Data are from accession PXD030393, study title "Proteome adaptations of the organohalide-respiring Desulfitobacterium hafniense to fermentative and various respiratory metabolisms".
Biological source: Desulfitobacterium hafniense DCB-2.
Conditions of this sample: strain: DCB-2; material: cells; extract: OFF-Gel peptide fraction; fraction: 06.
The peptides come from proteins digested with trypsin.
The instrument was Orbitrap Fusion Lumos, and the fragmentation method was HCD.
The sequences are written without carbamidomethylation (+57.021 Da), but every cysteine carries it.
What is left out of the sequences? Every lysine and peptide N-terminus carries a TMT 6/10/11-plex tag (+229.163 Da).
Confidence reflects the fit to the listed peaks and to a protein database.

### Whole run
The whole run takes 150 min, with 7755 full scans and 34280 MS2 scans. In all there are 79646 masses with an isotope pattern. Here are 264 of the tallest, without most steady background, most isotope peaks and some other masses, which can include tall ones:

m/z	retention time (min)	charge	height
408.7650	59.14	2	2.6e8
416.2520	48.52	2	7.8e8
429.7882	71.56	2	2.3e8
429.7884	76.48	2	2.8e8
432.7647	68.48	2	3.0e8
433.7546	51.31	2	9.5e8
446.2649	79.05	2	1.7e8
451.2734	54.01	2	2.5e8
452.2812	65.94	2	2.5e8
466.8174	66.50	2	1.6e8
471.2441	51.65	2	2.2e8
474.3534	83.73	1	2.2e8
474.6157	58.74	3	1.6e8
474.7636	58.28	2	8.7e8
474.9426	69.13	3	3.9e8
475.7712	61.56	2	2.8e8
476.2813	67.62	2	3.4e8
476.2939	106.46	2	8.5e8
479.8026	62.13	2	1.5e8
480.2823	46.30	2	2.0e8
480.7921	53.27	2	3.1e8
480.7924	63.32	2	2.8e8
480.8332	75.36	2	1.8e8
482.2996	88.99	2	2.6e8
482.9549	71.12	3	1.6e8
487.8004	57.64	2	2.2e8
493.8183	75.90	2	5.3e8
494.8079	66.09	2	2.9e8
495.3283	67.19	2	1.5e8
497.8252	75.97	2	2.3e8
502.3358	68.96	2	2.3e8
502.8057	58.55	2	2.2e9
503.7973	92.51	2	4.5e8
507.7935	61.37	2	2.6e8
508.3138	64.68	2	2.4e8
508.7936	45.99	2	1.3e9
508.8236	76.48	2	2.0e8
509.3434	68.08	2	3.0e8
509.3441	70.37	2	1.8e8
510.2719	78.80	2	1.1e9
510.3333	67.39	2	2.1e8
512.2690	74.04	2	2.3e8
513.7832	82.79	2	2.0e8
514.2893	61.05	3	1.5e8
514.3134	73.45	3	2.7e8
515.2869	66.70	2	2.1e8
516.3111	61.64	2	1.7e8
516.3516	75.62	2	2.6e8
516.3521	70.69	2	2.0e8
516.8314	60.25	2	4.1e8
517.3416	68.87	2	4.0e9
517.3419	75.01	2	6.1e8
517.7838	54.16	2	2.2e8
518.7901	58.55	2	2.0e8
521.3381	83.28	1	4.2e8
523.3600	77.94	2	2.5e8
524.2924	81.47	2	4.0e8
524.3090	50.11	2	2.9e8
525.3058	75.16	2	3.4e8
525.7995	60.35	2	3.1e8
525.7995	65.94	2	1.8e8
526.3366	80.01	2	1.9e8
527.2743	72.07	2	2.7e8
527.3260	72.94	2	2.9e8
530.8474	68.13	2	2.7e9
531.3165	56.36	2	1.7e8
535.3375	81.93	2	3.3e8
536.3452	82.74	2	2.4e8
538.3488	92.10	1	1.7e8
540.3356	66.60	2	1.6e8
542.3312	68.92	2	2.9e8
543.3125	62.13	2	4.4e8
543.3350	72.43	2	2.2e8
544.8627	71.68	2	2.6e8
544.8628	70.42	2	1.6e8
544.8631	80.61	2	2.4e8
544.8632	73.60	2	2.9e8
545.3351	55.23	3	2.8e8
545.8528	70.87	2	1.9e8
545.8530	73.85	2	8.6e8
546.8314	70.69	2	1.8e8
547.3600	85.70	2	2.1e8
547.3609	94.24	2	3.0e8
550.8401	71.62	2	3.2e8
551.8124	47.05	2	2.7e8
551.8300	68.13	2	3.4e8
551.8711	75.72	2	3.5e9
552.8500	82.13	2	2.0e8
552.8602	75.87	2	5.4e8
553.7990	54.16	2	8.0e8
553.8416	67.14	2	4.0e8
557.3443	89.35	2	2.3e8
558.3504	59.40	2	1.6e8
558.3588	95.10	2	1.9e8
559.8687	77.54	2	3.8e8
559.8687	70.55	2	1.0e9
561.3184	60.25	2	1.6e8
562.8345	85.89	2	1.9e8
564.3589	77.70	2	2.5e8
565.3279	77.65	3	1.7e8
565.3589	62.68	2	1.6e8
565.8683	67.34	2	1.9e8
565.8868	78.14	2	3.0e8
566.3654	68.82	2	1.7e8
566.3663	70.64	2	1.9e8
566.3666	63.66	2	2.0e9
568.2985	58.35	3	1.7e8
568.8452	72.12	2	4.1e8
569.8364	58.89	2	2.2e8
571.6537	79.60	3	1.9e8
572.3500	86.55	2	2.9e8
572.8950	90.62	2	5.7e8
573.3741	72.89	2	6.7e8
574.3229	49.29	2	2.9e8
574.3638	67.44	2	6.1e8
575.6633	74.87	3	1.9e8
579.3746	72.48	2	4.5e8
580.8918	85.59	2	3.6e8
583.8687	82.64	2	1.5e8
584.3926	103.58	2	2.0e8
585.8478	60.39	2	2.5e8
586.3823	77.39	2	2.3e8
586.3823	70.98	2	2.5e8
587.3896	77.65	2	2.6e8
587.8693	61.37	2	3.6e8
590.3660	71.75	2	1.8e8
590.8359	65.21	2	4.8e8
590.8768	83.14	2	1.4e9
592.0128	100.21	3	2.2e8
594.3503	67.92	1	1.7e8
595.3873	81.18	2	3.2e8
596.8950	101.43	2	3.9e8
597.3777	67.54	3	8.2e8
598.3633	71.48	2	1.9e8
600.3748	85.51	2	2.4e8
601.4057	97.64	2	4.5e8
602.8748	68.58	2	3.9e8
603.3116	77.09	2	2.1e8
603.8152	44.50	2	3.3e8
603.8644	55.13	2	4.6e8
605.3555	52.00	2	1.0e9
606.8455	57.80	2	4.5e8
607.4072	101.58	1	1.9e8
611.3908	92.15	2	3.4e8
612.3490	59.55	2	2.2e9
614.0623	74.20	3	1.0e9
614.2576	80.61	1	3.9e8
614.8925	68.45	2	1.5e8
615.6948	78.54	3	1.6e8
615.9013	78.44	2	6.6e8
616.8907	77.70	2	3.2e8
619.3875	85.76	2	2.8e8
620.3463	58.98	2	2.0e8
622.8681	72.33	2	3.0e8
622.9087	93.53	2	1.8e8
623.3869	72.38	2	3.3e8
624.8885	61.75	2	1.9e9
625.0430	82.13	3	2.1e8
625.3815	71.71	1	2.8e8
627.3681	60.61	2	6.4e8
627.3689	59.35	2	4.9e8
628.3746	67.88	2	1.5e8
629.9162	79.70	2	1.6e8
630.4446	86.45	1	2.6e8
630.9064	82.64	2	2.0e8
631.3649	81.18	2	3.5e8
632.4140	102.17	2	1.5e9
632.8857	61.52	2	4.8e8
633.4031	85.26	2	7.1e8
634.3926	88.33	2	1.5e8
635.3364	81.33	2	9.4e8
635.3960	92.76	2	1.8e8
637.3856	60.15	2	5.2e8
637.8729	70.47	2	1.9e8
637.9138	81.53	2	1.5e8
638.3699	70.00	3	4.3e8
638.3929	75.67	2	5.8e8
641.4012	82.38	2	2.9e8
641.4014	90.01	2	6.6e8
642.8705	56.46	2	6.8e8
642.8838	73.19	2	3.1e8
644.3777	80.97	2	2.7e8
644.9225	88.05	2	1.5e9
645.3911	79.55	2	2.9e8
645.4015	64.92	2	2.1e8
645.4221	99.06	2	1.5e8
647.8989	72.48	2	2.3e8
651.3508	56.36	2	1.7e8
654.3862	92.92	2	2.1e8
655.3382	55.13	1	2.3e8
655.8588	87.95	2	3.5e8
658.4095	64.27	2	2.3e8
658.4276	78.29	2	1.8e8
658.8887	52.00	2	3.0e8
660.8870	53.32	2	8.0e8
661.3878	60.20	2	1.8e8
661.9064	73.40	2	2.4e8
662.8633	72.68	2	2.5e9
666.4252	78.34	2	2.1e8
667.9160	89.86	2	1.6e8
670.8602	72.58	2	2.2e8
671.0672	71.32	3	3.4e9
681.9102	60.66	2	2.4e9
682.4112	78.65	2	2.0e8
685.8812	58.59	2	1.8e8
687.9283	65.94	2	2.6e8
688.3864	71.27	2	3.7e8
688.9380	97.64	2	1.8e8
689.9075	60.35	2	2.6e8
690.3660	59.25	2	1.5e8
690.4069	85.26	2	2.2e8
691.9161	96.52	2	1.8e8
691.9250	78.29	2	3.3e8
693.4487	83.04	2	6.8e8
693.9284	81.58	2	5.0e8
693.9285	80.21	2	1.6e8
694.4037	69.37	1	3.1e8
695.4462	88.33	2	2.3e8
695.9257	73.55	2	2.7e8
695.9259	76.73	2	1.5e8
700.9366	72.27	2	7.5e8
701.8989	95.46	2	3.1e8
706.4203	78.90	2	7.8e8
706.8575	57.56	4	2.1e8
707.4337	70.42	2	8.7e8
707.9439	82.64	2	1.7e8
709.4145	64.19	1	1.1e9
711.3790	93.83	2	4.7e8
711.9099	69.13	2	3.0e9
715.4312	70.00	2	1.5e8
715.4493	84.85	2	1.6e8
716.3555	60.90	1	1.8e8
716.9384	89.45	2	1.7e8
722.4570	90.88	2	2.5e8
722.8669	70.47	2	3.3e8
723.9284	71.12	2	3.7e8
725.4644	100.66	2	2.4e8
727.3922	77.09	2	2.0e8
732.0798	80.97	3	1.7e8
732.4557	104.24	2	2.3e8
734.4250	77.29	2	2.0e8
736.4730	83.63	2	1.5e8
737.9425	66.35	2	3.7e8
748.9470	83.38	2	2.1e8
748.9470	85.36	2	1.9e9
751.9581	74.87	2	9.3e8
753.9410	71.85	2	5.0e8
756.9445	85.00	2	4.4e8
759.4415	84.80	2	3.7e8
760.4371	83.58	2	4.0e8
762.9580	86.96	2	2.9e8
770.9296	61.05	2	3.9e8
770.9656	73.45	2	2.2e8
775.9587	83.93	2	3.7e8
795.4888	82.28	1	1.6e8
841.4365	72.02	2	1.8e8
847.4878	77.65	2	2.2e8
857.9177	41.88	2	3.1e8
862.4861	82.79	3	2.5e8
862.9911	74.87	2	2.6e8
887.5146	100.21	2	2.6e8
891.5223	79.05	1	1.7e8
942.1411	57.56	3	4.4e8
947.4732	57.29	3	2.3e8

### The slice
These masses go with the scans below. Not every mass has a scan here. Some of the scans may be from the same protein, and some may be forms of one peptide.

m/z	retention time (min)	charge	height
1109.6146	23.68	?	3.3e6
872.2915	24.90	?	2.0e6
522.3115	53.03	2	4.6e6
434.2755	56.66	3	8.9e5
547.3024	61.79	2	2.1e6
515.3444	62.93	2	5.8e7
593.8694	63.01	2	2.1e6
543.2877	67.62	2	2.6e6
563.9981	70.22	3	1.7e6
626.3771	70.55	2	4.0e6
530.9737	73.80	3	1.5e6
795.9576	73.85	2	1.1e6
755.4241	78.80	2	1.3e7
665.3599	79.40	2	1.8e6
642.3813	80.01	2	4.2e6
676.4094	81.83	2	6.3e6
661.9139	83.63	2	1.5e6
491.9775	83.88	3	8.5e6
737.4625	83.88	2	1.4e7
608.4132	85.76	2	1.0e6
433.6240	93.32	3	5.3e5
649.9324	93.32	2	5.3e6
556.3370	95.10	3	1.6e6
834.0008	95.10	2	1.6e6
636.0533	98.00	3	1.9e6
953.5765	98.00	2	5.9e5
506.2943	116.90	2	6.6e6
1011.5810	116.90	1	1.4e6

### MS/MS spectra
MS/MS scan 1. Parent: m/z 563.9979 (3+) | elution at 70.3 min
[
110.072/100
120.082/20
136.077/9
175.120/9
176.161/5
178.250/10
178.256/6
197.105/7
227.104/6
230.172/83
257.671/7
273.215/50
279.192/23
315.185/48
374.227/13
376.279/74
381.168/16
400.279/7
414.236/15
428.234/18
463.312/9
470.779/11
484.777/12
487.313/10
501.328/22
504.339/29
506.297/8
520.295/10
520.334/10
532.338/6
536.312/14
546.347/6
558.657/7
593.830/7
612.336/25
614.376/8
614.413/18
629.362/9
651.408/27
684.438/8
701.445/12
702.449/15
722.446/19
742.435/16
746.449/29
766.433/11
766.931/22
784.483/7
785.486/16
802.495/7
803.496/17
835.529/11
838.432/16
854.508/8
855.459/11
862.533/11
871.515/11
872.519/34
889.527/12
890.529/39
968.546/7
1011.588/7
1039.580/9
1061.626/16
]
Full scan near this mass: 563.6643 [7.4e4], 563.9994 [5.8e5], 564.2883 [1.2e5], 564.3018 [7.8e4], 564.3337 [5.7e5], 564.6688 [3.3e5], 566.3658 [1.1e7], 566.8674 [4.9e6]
Rank 1: QRDPELAFQK, probability 0.98
Peak annotations:
* 120.082 = imm F
* 230.172 = tag ion
* 257.671 = b2^2+
* 315.185 = b3^2+
* 376.279 = y1
* 428.234 = b5^2+
* 484.777 = b6^2+
* 487.313 = y2-NH3
* 504.339 = y2
* 520.295 = b7^2+
* 593.830 = b8^2+
* 612.336 = b3-NH3
* 629.362 = b3
* 651.408 = y3
* 722.446 = y4
* 835.529 = y5
* 838.432 = b5-NH3
* 855.459 = b5
* 968.546 = b6
* 1011.588 = a7
* 1039.580 = b7
* 1061.626 = y7

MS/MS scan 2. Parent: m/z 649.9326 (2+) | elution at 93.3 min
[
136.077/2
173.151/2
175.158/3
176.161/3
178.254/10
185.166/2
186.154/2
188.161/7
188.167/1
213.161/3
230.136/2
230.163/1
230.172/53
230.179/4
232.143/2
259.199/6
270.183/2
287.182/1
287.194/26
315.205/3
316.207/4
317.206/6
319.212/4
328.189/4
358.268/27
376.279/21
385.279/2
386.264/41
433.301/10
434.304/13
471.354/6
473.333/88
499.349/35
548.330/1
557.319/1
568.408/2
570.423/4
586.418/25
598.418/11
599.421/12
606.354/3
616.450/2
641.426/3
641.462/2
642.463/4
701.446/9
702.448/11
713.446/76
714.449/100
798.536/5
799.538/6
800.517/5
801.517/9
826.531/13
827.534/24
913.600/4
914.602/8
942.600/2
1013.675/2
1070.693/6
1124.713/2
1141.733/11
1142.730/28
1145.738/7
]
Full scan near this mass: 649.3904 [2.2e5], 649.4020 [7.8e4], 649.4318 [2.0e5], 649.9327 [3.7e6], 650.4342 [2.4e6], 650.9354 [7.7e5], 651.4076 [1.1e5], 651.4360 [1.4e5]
Rank 1: GVLVDIPK, probability 0.99
Peak annotations:
* 185.166 = VL-CO internal
* 213.161 = VL internal
* 230.172 = tag ion
* 259.199 = a1
* 287.194 = b1
* 328.189 = LVD internal
* 358.268 = a2
* 376.279 = y1
* 386.264 = b2
* 471.354 = a3
* 473.333 = y2
* 499.349 = b3
* 568.408 = y3-H2O
* 570.423 = a4
* 586.418 = y3
* 598.418 = b4
* 701.446 = y4
* 713.446 = b5
* 798.536 = a6
* 800.517 = y5
* 826.531 = b6
* 913.600 = y6

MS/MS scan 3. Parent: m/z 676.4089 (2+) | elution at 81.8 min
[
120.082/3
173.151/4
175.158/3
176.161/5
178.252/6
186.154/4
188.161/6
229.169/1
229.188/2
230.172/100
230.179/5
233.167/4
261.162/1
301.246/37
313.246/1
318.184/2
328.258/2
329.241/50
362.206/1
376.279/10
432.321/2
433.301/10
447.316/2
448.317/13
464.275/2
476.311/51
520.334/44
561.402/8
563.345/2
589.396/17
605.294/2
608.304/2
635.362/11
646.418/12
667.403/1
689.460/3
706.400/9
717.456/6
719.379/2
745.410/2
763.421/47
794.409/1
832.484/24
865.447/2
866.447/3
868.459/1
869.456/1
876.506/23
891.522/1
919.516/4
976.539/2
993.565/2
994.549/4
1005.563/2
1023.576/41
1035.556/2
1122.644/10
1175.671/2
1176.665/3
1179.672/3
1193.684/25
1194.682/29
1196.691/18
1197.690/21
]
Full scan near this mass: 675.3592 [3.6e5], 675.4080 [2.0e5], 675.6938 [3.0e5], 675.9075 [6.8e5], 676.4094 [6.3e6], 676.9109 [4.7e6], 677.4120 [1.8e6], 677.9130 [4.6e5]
Rank 1: VFIGADSGK, probability 0.99
Peak annotations:
* 120.082 = imm F
* 230.172 = tag ion
* 233.167 = FI-CO internal
* 261.162 = FI internal
* 301.246 = a1
* 318.184 = y4^2+
* 329.241 = b1
* 376.279 = y1
* 433.301 = y2
* 448.317 = a2
* 476.311 = b2
* 520.334 = y3
* 561.402 = a3
* 589.396 = b3
* 635.362 = y4
* 646.418 = b4
* 667.403 = precursor-H2O^2+
* 689.460 = a5
* 706.400 = y5
* 717.456 = b5
* 745.410 = y6-H2O
* 763.421 = y6
* 832.484 = b6
* 876.506 = y7
* 891.522 = a7
* 919.516 = b7
* 976.539 = b8
* 1005.563 = y8-H2O
* 1023.576 = y8

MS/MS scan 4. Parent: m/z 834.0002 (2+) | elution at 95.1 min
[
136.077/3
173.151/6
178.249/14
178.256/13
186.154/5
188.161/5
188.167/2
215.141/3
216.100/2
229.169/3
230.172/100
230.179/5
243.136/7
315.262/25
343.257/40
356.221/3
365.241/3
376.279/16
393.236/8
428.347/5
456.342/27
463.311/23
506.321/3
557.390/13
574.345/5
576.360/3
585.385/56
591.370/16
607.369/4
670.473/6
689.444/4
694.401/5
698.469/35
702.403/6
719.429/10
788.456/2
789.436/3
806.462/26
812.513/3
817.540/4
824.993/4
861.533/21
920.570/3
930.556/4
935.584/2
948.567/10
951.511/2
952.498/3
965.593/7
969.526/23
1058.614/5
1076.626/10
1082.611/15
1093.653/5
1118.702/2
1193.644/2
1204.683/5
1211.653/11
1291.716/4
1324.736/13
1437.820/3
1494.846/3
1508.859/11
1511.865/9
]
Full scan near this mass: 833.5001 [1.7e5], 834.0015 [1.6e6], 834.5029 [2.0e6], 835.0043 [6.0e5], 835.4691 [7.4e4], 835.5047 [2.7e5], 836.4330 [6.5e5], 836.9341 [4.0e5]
Rank 1: LLELYSQQSK, probability 0.99
Peak annotations:
* 136.077 = imm Y
* 215.141 = LE-CO internal
* 216.100 = SQ internal
* 230.172 = tag ion
* 243.136 = LE internal
* 315.262 = a1
* 343.257 = b1
* 356.221 = LEL internal
* 376.279 = y1
* 428.347 = a2
* 456.342 = b2
* 463.311 = y2
* 557.390 = a3
* 574.345 = y3-NH3
* 585.385 = b3
* 591.370 = y3
* 670.473 = a4
* 698.469 = b4
* 702.403 = y4-NH3
* 719.429 = y4
* 788.456 = y5-H2O
* 789.436 = y5-NH3
* 806.462 = y5
* 824.993 = precursor-H2O^2+
* 861.533 = b5
* 920.570 = a6
* 930.556 = b6-H2O
* 948.567 = b6
* 951.511 = y6-H2O
* 952.498 = y6-NH3
* 969.526 = y6
* 1058.614 = b7-H2O
* 1076.626 = b7
* 1082.611 = y7
* 1193.644 = y8-H2O
* 1204.683 = b8
* 1211.653 = y8
* 1291.716 = b9
* 1324.736 = y9

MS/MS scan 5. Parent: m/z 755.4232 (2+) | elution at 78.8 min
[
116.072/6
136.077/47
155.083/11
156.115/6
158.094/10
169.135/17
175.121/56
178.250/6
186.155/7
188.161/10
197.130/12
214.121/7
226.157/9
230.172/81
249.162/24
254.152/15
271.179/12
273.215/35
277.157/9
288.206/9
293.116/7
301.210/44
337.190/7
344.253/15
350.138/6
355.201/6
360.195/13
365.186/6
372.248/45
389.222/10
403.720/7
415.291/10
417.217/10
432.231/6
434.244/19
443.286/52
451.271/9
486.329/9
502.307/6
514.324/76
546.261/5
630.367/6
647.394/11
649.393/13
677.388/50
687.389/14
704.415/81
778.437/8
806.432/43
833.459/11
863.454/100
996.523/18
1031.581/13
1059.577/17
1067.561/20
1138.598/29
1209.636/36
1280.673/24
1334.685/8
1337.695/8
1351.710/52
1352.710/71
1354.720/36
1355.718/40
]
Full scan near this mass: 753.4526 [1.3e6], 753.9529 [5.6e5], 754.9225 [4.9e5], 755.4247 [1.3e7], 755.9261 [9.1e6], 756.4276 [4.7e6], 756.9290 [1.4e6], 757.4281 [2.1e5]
Rank 1: AAAAYEGPVYIR, probability 0.99
Peak annotations:
* 136.077 = imm Y
* 155.083 = GP internal
* 158.094 = y1-NH3
* 169.135 = PV-CO internal
* 175.121 = y1
* 197.130 = PV internal
* 214.121 = AAA internal
* 230.172 = tag ion
* 249.162 = YI-CO internal
* 254.152 = GPV internal
* 271.179 = y2-NH3
* 273.215 = a1
* 277.157 = YI internal
* 288.206 = y2
* 293.116 = YE internal
* 301.210 = b1
* 344.253 = a2
* 350.138 = YEG internal
* 360.195 = PVY internal
* 372.248 = b2
* 415.291 = a3
* 417.217 = GPVY internal
* 434.244 = y3-NH3
* 443.286 = b3
* 451.271 = y3
* 486.329 = a4
* 514.324 = b4
* 630.367 = y5-NH3
* 647.394 = y5
* 649.393 = a5
* 677.388 = b5
* 687.389 = y6-NH3
* 704.415 = y6
* 778.437 = a6
* 806.432 = b6
* 833.459 = y7
* 863.454 = b7
* 996.523 = y8
* 1031.581 = a9
* 1059.577 = b9
* 1067.561 = y9
* 1138.598 = y10
* 1209.636 = y11

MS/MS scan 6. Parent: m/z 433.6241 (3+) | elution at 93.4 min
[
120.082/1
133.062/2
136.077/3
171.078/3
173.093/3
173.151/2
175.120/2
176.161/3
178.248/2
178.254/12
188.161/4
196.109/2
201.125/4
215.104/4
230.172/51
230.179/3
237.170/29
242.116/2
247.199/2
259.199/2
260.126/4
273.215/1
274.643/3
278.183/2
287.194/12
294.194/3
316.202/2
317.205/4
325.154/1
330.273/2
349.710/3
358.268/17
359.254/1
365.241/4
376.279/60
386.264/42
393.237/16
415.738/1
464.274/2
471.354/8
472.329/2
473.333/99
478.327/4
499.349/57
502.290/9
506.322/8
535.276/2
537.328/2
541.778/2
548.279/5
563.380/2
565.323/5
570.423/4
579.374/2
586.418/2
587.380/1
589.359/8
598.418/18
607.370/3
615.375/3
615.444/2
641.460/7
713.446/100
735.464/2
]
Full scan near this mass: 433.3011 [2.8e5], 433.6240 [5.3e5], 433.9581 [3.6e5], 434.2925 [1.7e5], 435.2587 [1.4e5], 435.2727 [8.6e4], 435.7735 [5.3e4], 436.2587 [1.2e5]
The same neutral mass as scan 2, at another charge and at about the same time. Shared peaks include scan 2's b1, b2, b3, b4, b5, y1, y2 and y3.
Rank 1: GVLVDIPK, probability 0.99
Peak annotations:
* 215.104 = VD internal
* 230.172 = tag ion
* 237.170 = y2^2+
* 259.199 = a1
* 287.194 = b1
* 358.268 = a2
* 359.254 = y1-NH3
* 376.279 = y1
* 386.264 = b2
* 471.354 = a3
* 473.333 = y2
* 499.349 = b3
* 570.423 = a4
* 586.418 = y3
* 598.418 = b4
* 713.446 = b5

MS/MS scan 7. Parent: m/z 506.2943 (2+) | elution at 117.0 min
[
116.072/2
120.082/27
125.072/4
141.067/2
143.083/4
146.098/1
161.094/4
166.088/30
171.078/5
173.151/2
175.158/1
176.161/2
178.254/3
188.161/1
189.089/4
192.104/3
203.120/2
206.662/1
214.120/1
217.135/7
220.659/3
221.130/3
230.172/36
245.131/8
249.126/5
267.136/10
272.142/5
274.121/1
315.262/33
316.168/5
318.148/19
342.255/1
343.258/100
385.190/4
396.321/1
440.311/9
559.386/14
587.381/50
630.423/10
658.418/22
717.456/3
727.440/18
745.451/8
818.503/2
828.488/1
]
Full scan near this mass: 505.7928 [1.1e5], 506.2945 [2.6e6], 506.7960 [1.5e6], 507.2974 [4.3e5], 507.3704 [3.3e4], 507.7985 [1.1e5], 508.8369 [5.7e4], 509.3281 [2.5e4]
Rank 1: IPFASTF, probability 0.99
Peak annotations:
* 120.082 = imm F
* 161.094 = ST-CO internal
* 166.088 = y1
* 171.078 = ST-H2O internal
* 189.089 = ST internal
* 217.135 = PF-CO internal
* 230.172 = tag ion
* 245.131 = PF internal
* 249.126 = y2-H2O
* 267.136 = y2
* 315.262 = a1
* 316.168 = PFA internal
* 343.258 = b1
* 440.311 = b2
* 559.386 = a3
* 587.381 = b3
* 630.423 = a4
* 658.418 = b4
* 717.456 = a5
* 727.440 = b5-H2O
* 745.451 = b5
* 828.488 = b6-H2O

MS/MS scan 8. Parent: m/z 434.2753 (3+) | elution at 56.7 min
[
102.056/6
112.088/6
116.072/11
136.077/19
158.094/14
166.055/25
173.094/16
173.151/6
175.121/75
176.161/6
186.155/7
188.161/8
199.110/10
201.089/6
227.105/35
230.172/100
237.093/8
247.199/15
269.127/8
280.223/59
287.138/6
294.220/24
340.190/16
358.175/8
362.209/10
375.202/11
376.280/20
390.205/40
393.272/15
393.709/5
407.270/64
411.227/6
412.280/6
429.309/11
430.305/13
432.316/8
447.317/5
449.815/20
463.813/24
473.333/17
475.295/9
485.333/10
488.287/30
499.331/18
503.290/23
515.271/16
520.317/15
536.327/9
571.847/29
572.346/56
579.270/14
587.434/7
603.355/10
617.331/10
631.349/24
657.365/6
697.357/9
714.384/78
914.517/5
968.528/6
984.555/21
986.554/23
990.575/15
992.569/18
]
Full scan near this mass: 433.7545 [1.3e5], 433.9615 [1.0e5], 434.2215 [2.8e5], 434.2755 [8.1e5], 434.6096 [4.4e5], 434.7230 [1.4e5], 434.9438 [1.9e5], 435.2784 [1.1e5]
Rank 1: KPEIAER, probability 0.99
Peak annotations:
* 102.056 = imm E
* 112.088 = imm R-NH3
* 158.094 = y1-NH3
* 175.121 = y1
* 230.172 = tag ion
* 287.138 = y2-NH3
* 294.220 = b1^2+
* 340.190 = PEI internal
* 358.175 = y3-NH3
* 375.202 = y3
* 407.270 = b3^2+
* 411.227 = PEIA internal
* 463.813 = b4^2+
* 488.287 = y4
* 499.331 = b5^2+
* 587.434 = b1
* 617.331 = y5
* 697.357 = y6-NH3
* 714.384 = y6

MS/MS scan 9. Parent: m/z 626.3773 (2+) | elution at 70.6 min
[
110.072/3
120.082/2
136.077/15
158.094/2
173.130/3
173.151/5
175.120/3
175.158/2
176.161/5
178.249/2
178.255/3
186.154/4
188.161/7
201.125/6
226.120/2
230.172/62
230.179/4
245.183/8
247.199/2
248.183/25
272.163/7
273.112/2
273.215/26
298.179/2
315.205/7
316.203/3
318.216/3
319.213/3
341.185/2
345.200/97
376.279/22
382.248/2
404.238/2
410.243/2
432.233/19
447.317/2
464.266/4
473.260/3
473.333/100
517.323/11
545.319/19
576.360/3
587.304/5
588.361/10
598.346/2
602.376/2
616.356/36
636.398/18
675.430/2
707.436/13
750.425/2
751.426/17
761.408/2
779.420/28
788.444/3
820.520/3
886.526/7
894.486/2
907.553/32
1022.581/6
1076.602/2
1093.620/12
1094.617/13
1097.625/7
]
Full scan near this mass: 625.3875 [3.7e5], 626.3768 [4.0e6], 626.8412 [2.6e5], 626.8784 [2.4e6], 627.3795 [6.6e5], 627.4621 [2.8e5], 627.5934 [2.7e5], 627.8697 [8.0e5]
Rank 1: N[+0.9840]SIAYPK, probability 0.99
Peak annotations:
* 136.077 = imm Y
* 173.130 = SI-CO internal
* 201.125 = SI internal
* 230.172 = tag ion
* 272.163 = SIA internal
* 345.200 = b1
* 376.279 = y1
* 404.238 = a2
* 432.233 = b2
* 473.333 = y2
* 517.323 = a3
* 545.319 = b3
* 588.361 = a4
* 598.346 = b4-H2O
* 616.356 = b4
* 636.398 = y3
* 707.436 = y4
* 751.426 = a5
* 761.408 = b5-H2O
* 779.420 = b5
* 820.520 = y5
* 907.553 = y6

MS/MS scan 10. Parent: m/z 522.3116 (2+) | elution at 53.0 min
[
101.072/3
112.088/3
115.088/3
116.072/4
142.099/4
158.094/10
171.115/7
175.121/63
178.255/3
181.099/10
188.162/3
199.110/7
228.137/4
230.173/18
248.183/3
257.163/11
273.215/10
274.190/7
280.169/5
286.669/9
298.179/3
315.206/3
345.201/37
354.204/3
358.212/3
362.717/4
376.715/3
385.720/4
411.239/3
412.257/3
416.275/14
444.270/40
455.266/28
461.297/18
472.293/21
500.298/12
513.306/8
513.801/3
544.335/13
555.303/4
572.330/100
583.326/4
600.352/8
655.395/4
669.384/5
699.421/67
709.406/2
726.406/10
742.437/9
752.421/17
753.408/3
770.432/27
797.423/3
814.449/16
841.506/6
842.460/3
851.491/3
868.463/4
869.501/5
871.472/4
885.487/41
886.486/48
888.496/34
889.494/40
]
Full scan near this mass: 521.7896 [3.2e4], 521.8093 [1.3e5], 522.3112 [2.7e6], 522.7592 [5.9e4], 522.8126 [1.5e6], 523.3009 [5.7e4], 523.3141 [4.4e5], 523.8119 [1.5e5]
Rank 1: DVQPTVR, probability 0.99
Peak annotations:
* 101.072 = imm Q
* 112.088 = imm R-NH3
* 158.094 = y1-NH3
* 171.115 = PT-CO internal
* 175.121 = y1
* 181.099 = PT-H2O internal
* 199.110 = PT internal
* 228.137 = y4-NH3^2+
* 230.173 = tag ion
* 257.163 = y2-NH3
* 274.190 = y2
* 280.169 = PTV-H2O internal
* 298.179 = PTV internal
* 345.201 = b1
* 358.212 = y3-NH3
* 416.275 = a2
* 444.270 = b2
* 455.266 = y4-NH3
* 472.293 = y4
* 513.306 = precursor-H2O^2+
* 513.801 = precursor-NH3^2+
* 544.335 = a3
* 555.303 = b3-NH3
* 572.330 = b3
* 583.326 = y5-NH3
* 600.352 = y5
* 669.384 = b4
* 699.421 = y6
* 742.437 = a5
* 752.421 = b5-H2O
* 753.408 = b5-NH3
* 770.432 = b5
* 841.506 = a6
* 851.491 = b6-H2O
* 869.501 = b6

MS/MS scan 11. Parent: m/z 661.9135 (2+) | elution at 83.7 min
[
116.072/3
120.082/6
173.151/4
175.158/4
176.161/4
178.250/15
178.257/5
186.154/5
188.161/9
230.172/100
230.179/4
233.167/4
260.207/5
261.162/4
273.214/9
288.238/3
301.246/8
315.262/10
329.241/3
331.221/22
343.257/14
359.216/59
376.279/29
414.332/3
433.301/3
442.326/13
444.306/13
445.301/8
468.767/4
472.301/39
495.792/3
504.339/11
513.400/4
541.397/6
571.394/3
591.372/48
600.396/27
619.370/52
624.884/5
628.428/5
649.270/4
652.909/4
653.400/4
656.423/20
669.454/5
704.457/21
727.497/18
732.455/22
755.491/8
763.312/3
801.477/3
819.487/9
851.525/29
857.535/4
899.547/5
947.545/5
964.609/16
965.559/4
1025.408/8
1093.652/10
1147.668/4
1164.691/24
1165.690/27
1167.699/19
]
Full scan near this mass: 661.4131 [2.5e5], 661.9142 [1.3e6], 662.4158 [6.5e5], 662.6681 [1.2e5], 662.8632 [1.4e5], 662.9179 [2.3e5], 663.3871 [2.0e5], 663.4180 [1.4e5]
Rank 1: EIFISQK, probability 0.99
Peak annotations:
* 120.082 = imm F
* 230.172 = tag ion
* 233.167 = IF-CO internal
* 261.162 = IF internal
* 331.221 = a1
* 359.216 = b1
* 376.279 = y1
* 444.306 = a2
* 472.301 = b2
* 504.339 = y2
* 591.372 = y3
* 619.370 = b3
* 652.909 = precursor-H2O^2+
* 653.400 = precursor-NH3^2+
* 704.457 = y4
* 732.455 = b4
* 801.477 = b5-H2O
* 819.487 = b5
* 851.525 = y5
* 947.545 = b6
* 964.609 = y6

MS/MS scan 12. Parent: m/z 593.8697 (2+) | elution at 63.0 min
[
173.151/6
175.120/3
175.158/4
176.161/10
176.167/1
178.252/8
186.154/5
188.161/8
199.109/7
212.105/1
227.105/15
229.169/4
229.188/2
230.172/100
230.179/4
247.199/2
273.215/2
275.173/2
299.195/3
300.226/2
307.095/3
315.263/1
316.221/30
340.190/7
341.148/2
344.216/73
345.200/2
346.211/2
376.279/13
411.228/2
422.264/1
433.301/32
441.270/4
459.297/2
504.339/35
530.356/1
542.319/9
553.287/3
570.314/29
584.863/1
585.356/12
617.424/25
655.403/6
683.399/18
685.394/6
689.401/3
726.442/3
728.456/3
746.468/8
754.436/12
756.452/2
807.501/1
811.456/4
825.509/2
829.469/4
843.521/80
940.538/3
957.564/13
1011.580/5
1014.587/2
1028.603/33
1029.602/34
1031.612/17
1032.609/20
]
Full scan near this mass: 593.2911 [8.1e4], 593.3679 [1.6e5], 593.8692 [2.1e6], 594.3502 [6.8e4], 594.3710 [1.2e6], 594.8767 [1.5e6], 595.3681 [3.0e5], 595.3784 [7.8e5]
Rank 1: NPELAGK, probability 0.99
Peak annotations:
* 199.109 = PE-CO internal
* 227.105 = PE internal
* 230.172 = tag ion
* 316.221 = a1
* 340.190 = PEL internal
* 344.216 = b1
* 376.279 = y1
* 411.228 = PELA internal
* 422.264 = y6^2+
* 433.301 = y2
* 441.270 = b2
* 504.339 = y3
* 542.319 = a3
* 553.287 = b3-NH3
* 570.314 = b3
* 584.863 = precursor-H2O^2+
* 585.356 = precursor-NH3^2+
* 617.424 = y4
* 655.403 = a4
* 683.399 = b4
* 726.442 = a5
* 728.456 = y5-H2O
* 746.468 = y5
* 754.436 = b5
* 811.456 = b6
* 825.509 = y6-H2O
* 843.521 = y6

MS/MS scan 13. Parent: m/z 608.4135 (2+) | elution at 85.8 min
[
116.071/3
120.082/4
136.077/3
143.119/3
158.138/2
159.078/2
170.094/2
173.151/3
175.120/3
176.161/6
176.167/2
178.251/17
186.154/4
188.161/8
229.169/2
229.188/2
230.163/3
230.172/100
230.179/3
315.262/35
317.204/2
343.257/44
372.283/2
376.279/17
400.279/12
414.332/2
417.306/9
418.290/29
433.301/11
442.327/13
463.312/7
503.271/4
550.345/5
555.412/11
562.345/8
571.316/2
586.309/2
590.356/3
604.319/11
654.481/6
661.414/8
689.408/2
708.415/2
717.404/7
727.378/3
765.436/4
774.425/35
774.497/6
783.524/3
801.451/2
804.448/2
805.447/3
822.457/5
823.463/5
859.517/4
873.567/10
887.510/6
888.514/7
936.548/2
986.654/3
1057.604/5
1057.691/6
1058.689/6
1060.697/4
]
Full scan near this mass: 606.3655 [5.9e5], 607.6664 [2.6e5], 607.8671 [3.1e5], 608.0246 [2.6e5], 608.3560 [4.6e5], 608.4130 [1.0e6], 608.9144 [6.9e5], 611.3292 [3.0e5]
Rank 1: IVIVEGK, probability 0.99
Peak annotations:
* 230.172 = tag ion
* 315.262 = a1
* 343.257 = b1
* 376.279 = y1
* 414.332 = a2
* 433.301 = y2
* 442.327 = b2
* 555.412 = b3
* 562.345 = y3
* 654.481 = b4
* 661.414 = y4
* 774.497 = y5
* 783.524 = b5
* 873.567 = y6

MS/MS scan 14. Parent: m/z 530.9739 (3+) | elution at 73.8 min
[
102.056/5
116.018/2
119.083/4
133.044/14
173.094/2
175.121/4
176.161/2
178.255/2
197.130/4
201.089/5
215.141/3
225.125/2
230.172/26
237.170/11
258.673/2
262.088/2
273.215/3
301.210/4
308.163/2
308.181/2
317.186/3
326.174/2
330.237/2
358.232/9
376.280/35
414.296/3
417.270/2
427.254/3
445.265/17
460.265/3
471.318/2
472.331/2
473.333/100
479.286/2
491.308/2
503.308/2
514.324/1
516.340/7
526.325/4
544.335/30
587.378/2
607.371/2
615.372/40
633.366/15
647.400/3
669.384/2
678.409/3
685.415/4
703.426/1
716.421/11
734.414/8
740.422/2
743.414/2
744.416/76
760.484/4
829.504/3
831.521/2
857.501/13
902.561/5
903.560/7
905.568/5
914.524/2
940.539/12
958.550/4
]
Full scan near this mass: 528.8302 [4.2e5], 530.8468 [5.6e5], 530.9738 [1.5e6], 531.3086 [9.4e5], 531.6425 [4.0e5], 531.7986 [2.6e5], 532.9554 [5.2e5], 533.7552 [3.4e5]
Rank 1: QSVAELTCPK, probability 0.99
Peak annotations:
* 102.056 = imm E
* 133.044 = imm C(cam)
* 173.094 = AE-CO internal
* 197.130 = LT-H2O internal
* 201.089 = AE internal
* 215.141 = LT internal
* 230.172 = tag ion
* 237.170 = y2^2+
* 262.088 = TC internal
* 317.186 = y3^2+
* 330.237 = a1
* 358.232 = b1
* 376.280 = y1
* 417.270 = a2
* 427.254 = b2-H2O
* 445.265 = b2
* 473.333 = y2
* 516.340 = a3
* 526.325 = b3-H2O
* 544.335 = b3
* 587.378 = a4
* 615.372 = b4
* 633.366 = y3
* 716.421 = a5
* 734.414 = y4
* 744.416 = b5
* 829.504 = a6
* 857.501 = b6
* 940.539 = b7-H2O
* 958.550 = b7

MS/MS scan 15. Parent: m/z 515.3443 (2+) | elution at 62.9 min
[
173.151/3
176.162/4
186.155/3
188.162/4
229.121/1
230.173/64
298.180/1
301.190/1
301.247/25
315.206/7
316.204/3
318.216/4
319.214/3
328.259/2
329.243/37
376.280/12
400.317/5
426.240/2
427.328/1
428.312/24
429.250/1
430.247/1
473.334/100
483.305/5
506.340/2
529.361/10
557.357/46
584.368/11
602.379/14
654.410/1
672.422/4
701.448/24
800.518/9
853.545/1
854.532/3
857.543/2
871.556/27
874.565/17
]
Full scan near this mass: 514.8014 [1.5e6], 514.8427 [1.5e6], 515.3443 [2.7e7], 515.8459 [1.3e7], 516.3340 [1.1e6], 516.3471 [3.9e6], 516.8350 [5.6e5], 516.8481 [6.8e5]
Rank 1: VVTGIRR, probability 0.30; alternatively anything else, probability 0.70
Peak annotations:
* 230.173 = tag ion
* 301.247 = a1
* 329.243 = b1
* 400.317 = a2
* 428.312 = b2
* 506.340 = precursor-H2O^2+
* 529.361 = b3
* 584.368 = y5-H2O
* 602.379 = y5
* 701.448 = y6

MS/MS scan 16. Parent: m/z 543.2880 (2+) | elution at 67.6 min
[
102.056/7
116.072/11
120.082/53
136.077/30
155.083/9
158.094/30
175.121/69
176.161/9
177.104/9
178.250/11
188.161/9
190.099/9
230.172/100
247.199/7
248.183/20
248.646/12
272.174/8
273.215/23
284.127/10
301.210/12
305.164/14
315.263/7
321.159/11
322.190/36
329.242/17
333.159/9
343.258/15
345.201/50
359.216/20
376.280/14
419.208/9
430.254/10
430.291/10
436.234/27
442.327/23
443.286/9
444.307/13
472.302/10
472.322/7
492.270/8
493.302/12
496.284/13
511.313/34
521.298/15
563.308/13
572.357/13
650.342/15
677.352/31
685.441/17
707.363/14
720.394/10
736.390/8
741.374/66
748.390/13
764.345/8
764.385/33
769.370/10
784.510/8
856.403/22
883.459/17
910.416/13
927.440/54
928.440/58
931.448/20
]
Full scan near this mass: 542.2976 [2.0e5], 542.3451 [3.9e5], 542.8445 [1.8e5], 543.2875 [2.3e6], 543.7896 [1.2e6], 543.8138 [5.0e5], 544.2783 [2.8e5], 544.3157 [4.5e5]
Rank 1: SGFEGGFR, probability 0.99
Peak annotations:
* 102.056 = imm E
* 120.082 = imm F
* 158.094 = y1-NH3
* 175.121 = y1
* 230.172 = tag ion
* 305.164 = y2-NH3
* 322.190 = y2
* 419.208 = y4-NH3
* 436.234 = y4
* 493.302 = a3
* 521.298 = b3
* 650.342 = b4
* 707.363 = b5
* 736.390 = a6
* 764.385 = b6
* 769.370 = y7

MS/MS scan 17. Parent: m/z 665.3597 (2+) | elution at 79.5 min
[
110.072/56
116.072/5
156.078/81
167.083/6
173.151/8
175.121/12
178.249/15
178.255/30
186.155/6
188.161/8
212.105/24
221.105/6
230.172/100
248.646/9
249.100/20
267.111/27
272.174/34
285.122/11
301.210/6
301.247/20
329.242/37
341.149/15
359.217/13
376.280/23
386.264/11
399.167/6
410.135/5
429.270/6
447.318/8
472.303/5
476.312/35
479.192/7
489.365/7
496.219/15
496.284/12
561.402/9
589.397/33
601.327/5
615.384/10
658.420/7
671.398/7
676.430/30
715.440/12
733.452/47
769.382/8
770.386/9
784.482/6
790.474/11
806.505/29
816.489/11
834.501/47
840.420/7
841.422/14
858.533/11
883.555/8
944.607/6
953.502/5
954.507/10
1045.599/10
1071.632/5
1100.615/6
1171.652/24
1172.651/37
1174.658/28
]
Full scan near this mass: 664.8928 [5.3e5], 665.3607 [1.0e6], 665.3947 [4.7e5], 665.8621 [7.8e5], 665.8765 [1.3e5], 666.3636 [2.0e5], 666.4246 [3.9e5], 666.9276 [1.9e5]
Rank 1: VFLSGTPNEH, probability 0.99
Peak annotations:
* 110.072 = imm H
* 156.078 = y1
* 212.105 = PN internal
* 230.172 = tag ion
* 267.111 = y2-H2O
* 285.122 = y2
* 301.247 = a1
* 329.242 = b1
* 341.149 = PNE internal
* 399.167 = y3
* 476.312 = b2
* 479.192 = y4-NH3
* 496.219 = y4
* 561.402 = a3
* 589.397 = b3
* 658.420 = b4-H2O
* 676.430 = b4
* 715.440 = b5-H2O
* 733.452 = b5
* 806.505 = a6
* 816.489 = b6-H2O
* 834.501 = b6
* 1045.599 = b8

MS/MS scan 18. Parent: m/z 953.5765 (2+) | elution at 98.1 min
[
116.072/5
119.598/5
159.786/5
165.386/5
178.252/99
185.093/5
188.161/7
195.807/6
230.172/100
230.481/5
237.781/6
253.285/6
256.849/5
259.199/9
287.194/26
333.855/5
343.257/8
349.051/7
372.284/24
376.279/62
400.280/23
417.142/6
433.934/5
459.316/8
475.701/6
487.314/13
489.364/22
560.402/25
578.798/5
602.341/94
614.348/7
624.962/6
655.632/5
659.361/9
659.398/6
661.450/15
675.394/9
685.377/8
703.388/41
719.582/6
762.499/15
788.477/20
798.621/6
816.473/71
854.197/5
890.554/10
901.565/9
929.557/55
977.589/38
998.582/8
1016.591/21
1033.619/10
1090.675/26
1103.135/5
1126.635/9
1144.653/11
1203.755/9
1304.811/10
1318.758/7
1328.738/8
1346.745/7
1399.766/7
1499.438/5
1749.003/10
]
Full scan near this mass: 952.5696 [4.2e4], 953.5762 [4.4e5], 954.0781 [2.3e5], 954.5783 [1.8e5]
Rank 1: GISDTLISQTTALK, probability 0.99
Peak annotations:
* 230.172 = tag ion
* 259.199 = a1
* 287.194 = b1
* 372.284 = a2
* 376.279 = y1
* 400.280 = b2
* 459.316 = a3
* 487.314 = b3
* 489.364 = y2
* 560.402 = y3
* 602.341 = b4
* 661.450 = y4
* 675.394 = a5
* 685.377 = b5-H2O
* 703.388 = b5
* 762.499 = y5
* 788.477 = a6
* 816.473 = b6
* 890.554 = y6
* 901.565 = a7
* 929.557 = b7
* 977.589 = y7
* 998.582 = b8-H2O
* 1016.591 = b8
* 1090.675 = y8
* 1126.635 = b9-H2O
* 1144.653 = b9
* 1203.755 = y9
* 1304.811 = y10
* 1318.758 = a11
* 1328.738 = b11-H2O
* 1346.745 = b11
* 1399.766 = b12-H2O

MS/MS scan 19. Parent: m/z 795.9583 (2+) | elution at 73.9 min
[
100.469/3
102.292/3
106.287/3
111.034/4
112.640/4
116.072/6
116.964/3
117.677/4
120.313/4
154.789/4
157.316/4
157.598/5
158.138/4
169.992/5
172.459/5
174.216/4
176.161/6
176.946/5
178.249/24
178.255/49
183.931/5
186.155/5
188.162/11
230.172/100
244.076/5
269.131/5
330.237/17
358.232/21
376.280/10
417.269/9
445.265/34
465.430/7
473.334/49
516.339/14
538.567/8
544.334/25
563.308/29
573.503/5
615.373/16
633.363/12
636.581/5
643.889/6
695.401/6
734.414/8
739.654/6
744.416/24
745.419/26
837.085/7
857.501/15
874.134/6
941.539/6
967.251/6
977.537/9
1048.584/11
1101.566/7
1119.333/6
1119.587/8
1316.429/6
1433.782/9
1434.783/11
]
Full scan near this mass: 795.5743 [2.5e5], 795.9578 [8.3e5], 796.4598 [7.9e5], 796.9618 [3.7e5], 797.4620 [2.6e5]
Same neutral mass as scan 14, in a different charge state and at about the same time. Recurring here: that scan's b3, b4, b5, b6, y1, y2, y3 and y4.
Rank 1: QSVAELTCPK, probability 0.99
Peak annotations:
* 230.172 = tag ion
* 330.237 = a1
* 358.232 = b1
* 376.280 = y1
* 417.269 = a2
* 445.265 = b2
* 473.334 = y2
* 516.339 = a3
* 544.334 = b3
* 615.373 = b4
* 633.363 = y3
* 734.414 = y4
* 744.416 = b5
* 857.501 = b6

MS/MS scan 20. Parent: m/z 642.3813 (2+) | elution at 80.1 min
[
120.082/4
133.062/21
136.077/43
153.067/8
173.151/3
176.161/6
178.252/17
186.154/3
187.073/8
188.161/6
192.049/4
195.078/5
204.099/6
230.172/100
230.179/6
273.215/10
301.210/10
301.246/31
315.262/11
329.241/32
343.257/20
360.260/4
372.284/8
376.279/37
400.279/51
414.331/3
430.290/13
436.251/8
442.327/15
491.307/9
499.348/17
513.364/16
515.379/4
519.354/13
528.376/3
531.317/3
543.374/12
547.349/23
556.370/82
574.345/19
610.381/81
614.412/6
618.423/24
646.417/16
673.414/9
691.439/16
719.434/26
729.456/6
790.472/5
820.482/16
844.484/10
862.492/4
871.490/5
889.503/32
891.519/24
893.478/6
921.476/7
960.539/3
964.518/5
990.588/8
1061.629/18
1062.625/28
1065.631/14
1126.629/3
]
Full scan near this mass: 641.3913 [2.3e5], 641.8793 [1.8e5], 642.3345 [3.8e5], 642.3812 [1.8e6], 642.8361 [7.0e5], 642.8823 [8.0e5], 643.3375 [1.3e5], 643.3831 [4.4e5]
Rank 1: VAFVM[+15.9949]DK, probability 0.98
Peak annotations:
* 120.082 = imm F
* 230.172 = tag ion
* 301.246 = a1
* 329.241 = b1
* 372.284 = a2
* 376.279 = y1
* 400.279 = b2
* 491.307 = y2
* 519.354 = a3
* 547.349 = b3
* 574.345 = y3-CH4SO
* 610.381 = precursor-CH4SO^2+
* 618.423 = a4
* 646.417 = b4
* 673.414 = y4-CH4SO
* 729.456 = b5-CH4SO
* 820.482 = y5-CH4SO
* 844.484 = b6-CH4SO
* 891.519 = y6-CH4SO

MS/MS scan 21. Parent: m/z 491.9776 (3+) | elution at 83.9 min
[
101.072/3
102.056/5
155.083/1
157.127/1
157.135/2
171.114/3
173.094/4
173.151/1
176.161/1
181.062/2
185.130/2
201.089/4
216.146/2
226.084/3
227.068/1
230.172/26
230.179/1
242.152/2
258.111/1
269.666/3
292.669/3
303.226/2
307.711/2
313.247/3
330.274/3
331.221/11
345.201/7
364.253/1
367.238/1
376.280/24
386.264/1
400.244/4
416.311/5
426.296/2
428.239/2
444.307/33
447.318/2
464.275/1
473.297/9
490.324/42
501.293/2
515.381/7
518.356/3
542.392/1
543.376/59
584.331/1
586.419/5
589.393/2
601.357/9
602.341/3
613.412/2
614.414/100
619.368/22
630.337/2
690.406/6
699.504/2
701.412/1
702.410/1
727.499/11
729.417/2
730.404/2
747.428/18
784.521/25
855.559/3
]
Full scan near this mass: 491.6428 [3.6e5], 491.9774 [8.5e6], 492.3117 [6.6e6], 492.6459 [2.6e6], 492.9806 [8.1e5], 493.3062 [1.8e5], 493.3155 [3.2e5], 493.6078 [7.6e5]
Rank 1: TLVALGAENK, probability 0.99
Peak annotations:
* 102.056 = imm E
* 157.135 = AL-CO internal
* 171.114 = VA internal
* 173.094 = AE-CO internal
* 185.130 = AL internal
* 201.089 = AE internal
* 230.172 = tag ion
* 242.152 = ALG internal
* 258.111 = GAE internal
* 303.226 = a1
* 331.221 = b1
* 376.280 = y1
* 416.311 = a2
* 426.296 = b2-H2O
* 444.307 = b2
* 473.297 = y2-NH3
* 490.324 = y2
* 515.381 = a3
* 543.376 = b3
* 586.419 = a4
* 601.357 = y3-H2O
* 602.341 = y3-NH3
* 614.414 = b4
* 619.368 = y3
* 690.406 = y4
* 699.504 = a5
* 727.499 = b5
* 729.417 = y5-H2O
* 730.404 = y5-NH3
* 747.428 = y5
* 784.521 = b6
* 855.559 = b7

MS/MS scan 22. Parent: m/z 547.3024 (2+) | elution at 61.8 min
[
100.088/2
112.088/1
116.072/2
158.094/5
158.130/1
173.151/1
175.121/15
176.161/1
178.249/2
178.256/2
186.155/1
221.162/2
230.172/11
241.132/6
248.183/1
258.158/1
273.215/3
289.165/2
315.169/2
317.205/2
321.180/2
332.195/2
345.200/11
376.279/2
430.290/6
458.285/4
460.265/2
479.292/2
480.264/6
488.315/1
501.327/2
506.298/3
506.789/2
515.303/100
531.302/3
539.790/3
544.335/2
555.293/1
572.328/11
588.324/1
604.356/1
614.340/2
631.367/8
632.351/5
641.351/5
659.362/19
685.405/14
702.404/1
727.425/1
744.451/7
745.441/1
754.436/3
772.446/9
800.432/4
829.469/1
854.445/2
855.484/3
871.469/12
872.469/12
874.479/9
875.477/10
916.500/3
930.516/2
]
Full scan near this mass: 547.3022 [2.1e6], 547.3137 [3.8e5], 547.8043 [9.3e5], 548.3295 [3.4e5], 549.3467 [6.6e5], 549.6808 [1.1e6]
Rank 1: DINSLM[+15.9949]R, probability 0.80; alternatively anything else, probability 0.20
Peak annotations:
* 112.088 = imm R-NH3
* 158.094 = y1-NH3
* 175.121 = y1
* 230.172 = tag ion
* 258.158 = y2-CH4SO
* 315.169 = INS internal
* 317.205 = a1
* 345.200 = b1
* 430.290 = a2
* 458.285 = b2
* 515.303 = precursor-CH4SO^2+
* 544.335 = a3
* 572.328 = b3
* 631.367 = a4
* 641.351 = b4-H2O
* 659.362 = b4
* 685.405 = y6-CH4SO
* 744.451 = a5
* 754.436 = b5-H2O
* 772.446 = b5
* 855.484 = b6-CH4SO

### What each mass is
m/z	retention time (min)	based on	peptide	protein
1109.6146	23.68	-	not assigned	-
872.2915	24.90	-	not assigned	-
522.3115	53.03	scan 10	DVQPTVR	Prokaryotic membrane lipoprotein lipid attachment site profile (B8FUF6)
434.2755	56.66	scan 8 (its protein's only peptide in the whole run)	KPEIAER	ABC transporter related (B8FP14) (rests on one peptide)
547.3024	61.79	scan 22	DINSLM[+15.9949]R (uncertain)	Ferredoxin (B8G1A7), if the peptide is right
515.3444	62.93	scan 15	VVTGIRR (only a guess)	ATPase (B8FVQ3), if the peptide is right
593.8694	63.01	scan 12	NPELAGK	DUF169 domain-containing protein (B8FSS2)
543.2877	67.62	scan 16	SGFEGGFR	Zinc-finger domain-containing protein (B8FZU9)
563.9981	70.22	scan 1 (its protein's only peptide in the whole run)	QRDPELAFQK	GntR domain protein (B8FVL6) (rests on one peptide)
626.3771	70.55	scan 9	N[+0.9840]SIAYPK	Transketolase central region (B8FYY7)
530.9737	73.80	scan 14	QSVAELTCPK	cbiA
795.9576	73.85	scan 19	QSVAELTCPK	cbiA
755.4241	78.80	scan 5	AAAAYEGPVYIR	Transketolase central region (B8FYY7)
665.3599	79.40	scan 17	VFLSGTPNEH	ABC transporter related (B8FR70)
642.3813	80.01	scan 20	VAFVM[+15.9949]DK	Ferrous iron transport protein B (B8G0U1)
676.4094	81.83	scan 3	VFIGADSGK	Prokaryotic membrane lipoprotein lipid attachment site profile (B8FUF6)
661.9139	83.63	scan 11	EIFISQK	Ferredoxin (B8G1A7)
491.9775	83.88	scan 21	TLVALGAENK	Transketolase central region (B8FYY7)
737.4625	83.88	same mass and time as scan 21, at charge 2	TLVALGAENK	Transketolase central region (B8FYY7)
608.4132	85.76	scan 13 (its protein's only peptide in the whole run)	IVIVEGK	Nitroreductase (B8FQJ6) (rests on one peptide)
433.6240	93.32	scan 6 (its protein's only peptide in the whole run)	GVLVDIPK	4Fe-4S ferredoxin iron-sulfur binding domain protein (B8FXM0) (rests on one peptide)
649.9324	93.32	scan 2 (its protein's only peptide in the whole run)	GVLVDIPK	4Fe-4S ferredoxin iron-sulfur binding domain protein (B8FXM0) (rests on one peptide)
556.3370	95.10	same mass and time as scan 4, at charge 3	LLELYSQQSK	ABC transporter related (B8FR70)
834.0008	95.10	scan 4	LLELYSQQSK	ABC transporter related (B8FR70)
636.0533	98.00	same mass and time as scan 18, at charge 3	GISDTLISQTTALK	Capsule synthesis protein CapA domain-containing protein (B8FWZ7)
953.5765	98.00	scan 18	GISDTLISQTTALK	Capsule synthesis protein CapA domain-containing protein (B8FWZ7)
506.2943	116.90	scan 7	IPFASTF	Transketolase central region (B8FYY7)
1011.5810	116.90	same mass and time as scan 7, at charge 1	IPFASTF	Transketolase central region (B8FYY7)

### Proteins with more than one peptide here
- Scans 3 and 10: 2 peptides of Prokaryotic membrane lipoprotein lipid attachment site profile (Dhaf_2543, B8FUF6). These scans cover residues 114-120 and 291-299 of its 392 residues.
- Scans 4 and 17: 2 peptides of ABC transporter related (Dhaf_1945, B8FR70). These scans cover residues 10-19 and 244-253 of its 264 residues.
- Scans 5, 7, 9 and 21: 4 peptides of Transketolase central region (Dhaf_4744, B8FYY7). These scans cover residues 13-22, 71-77, 91-97 and 150-161 of its 311 residues.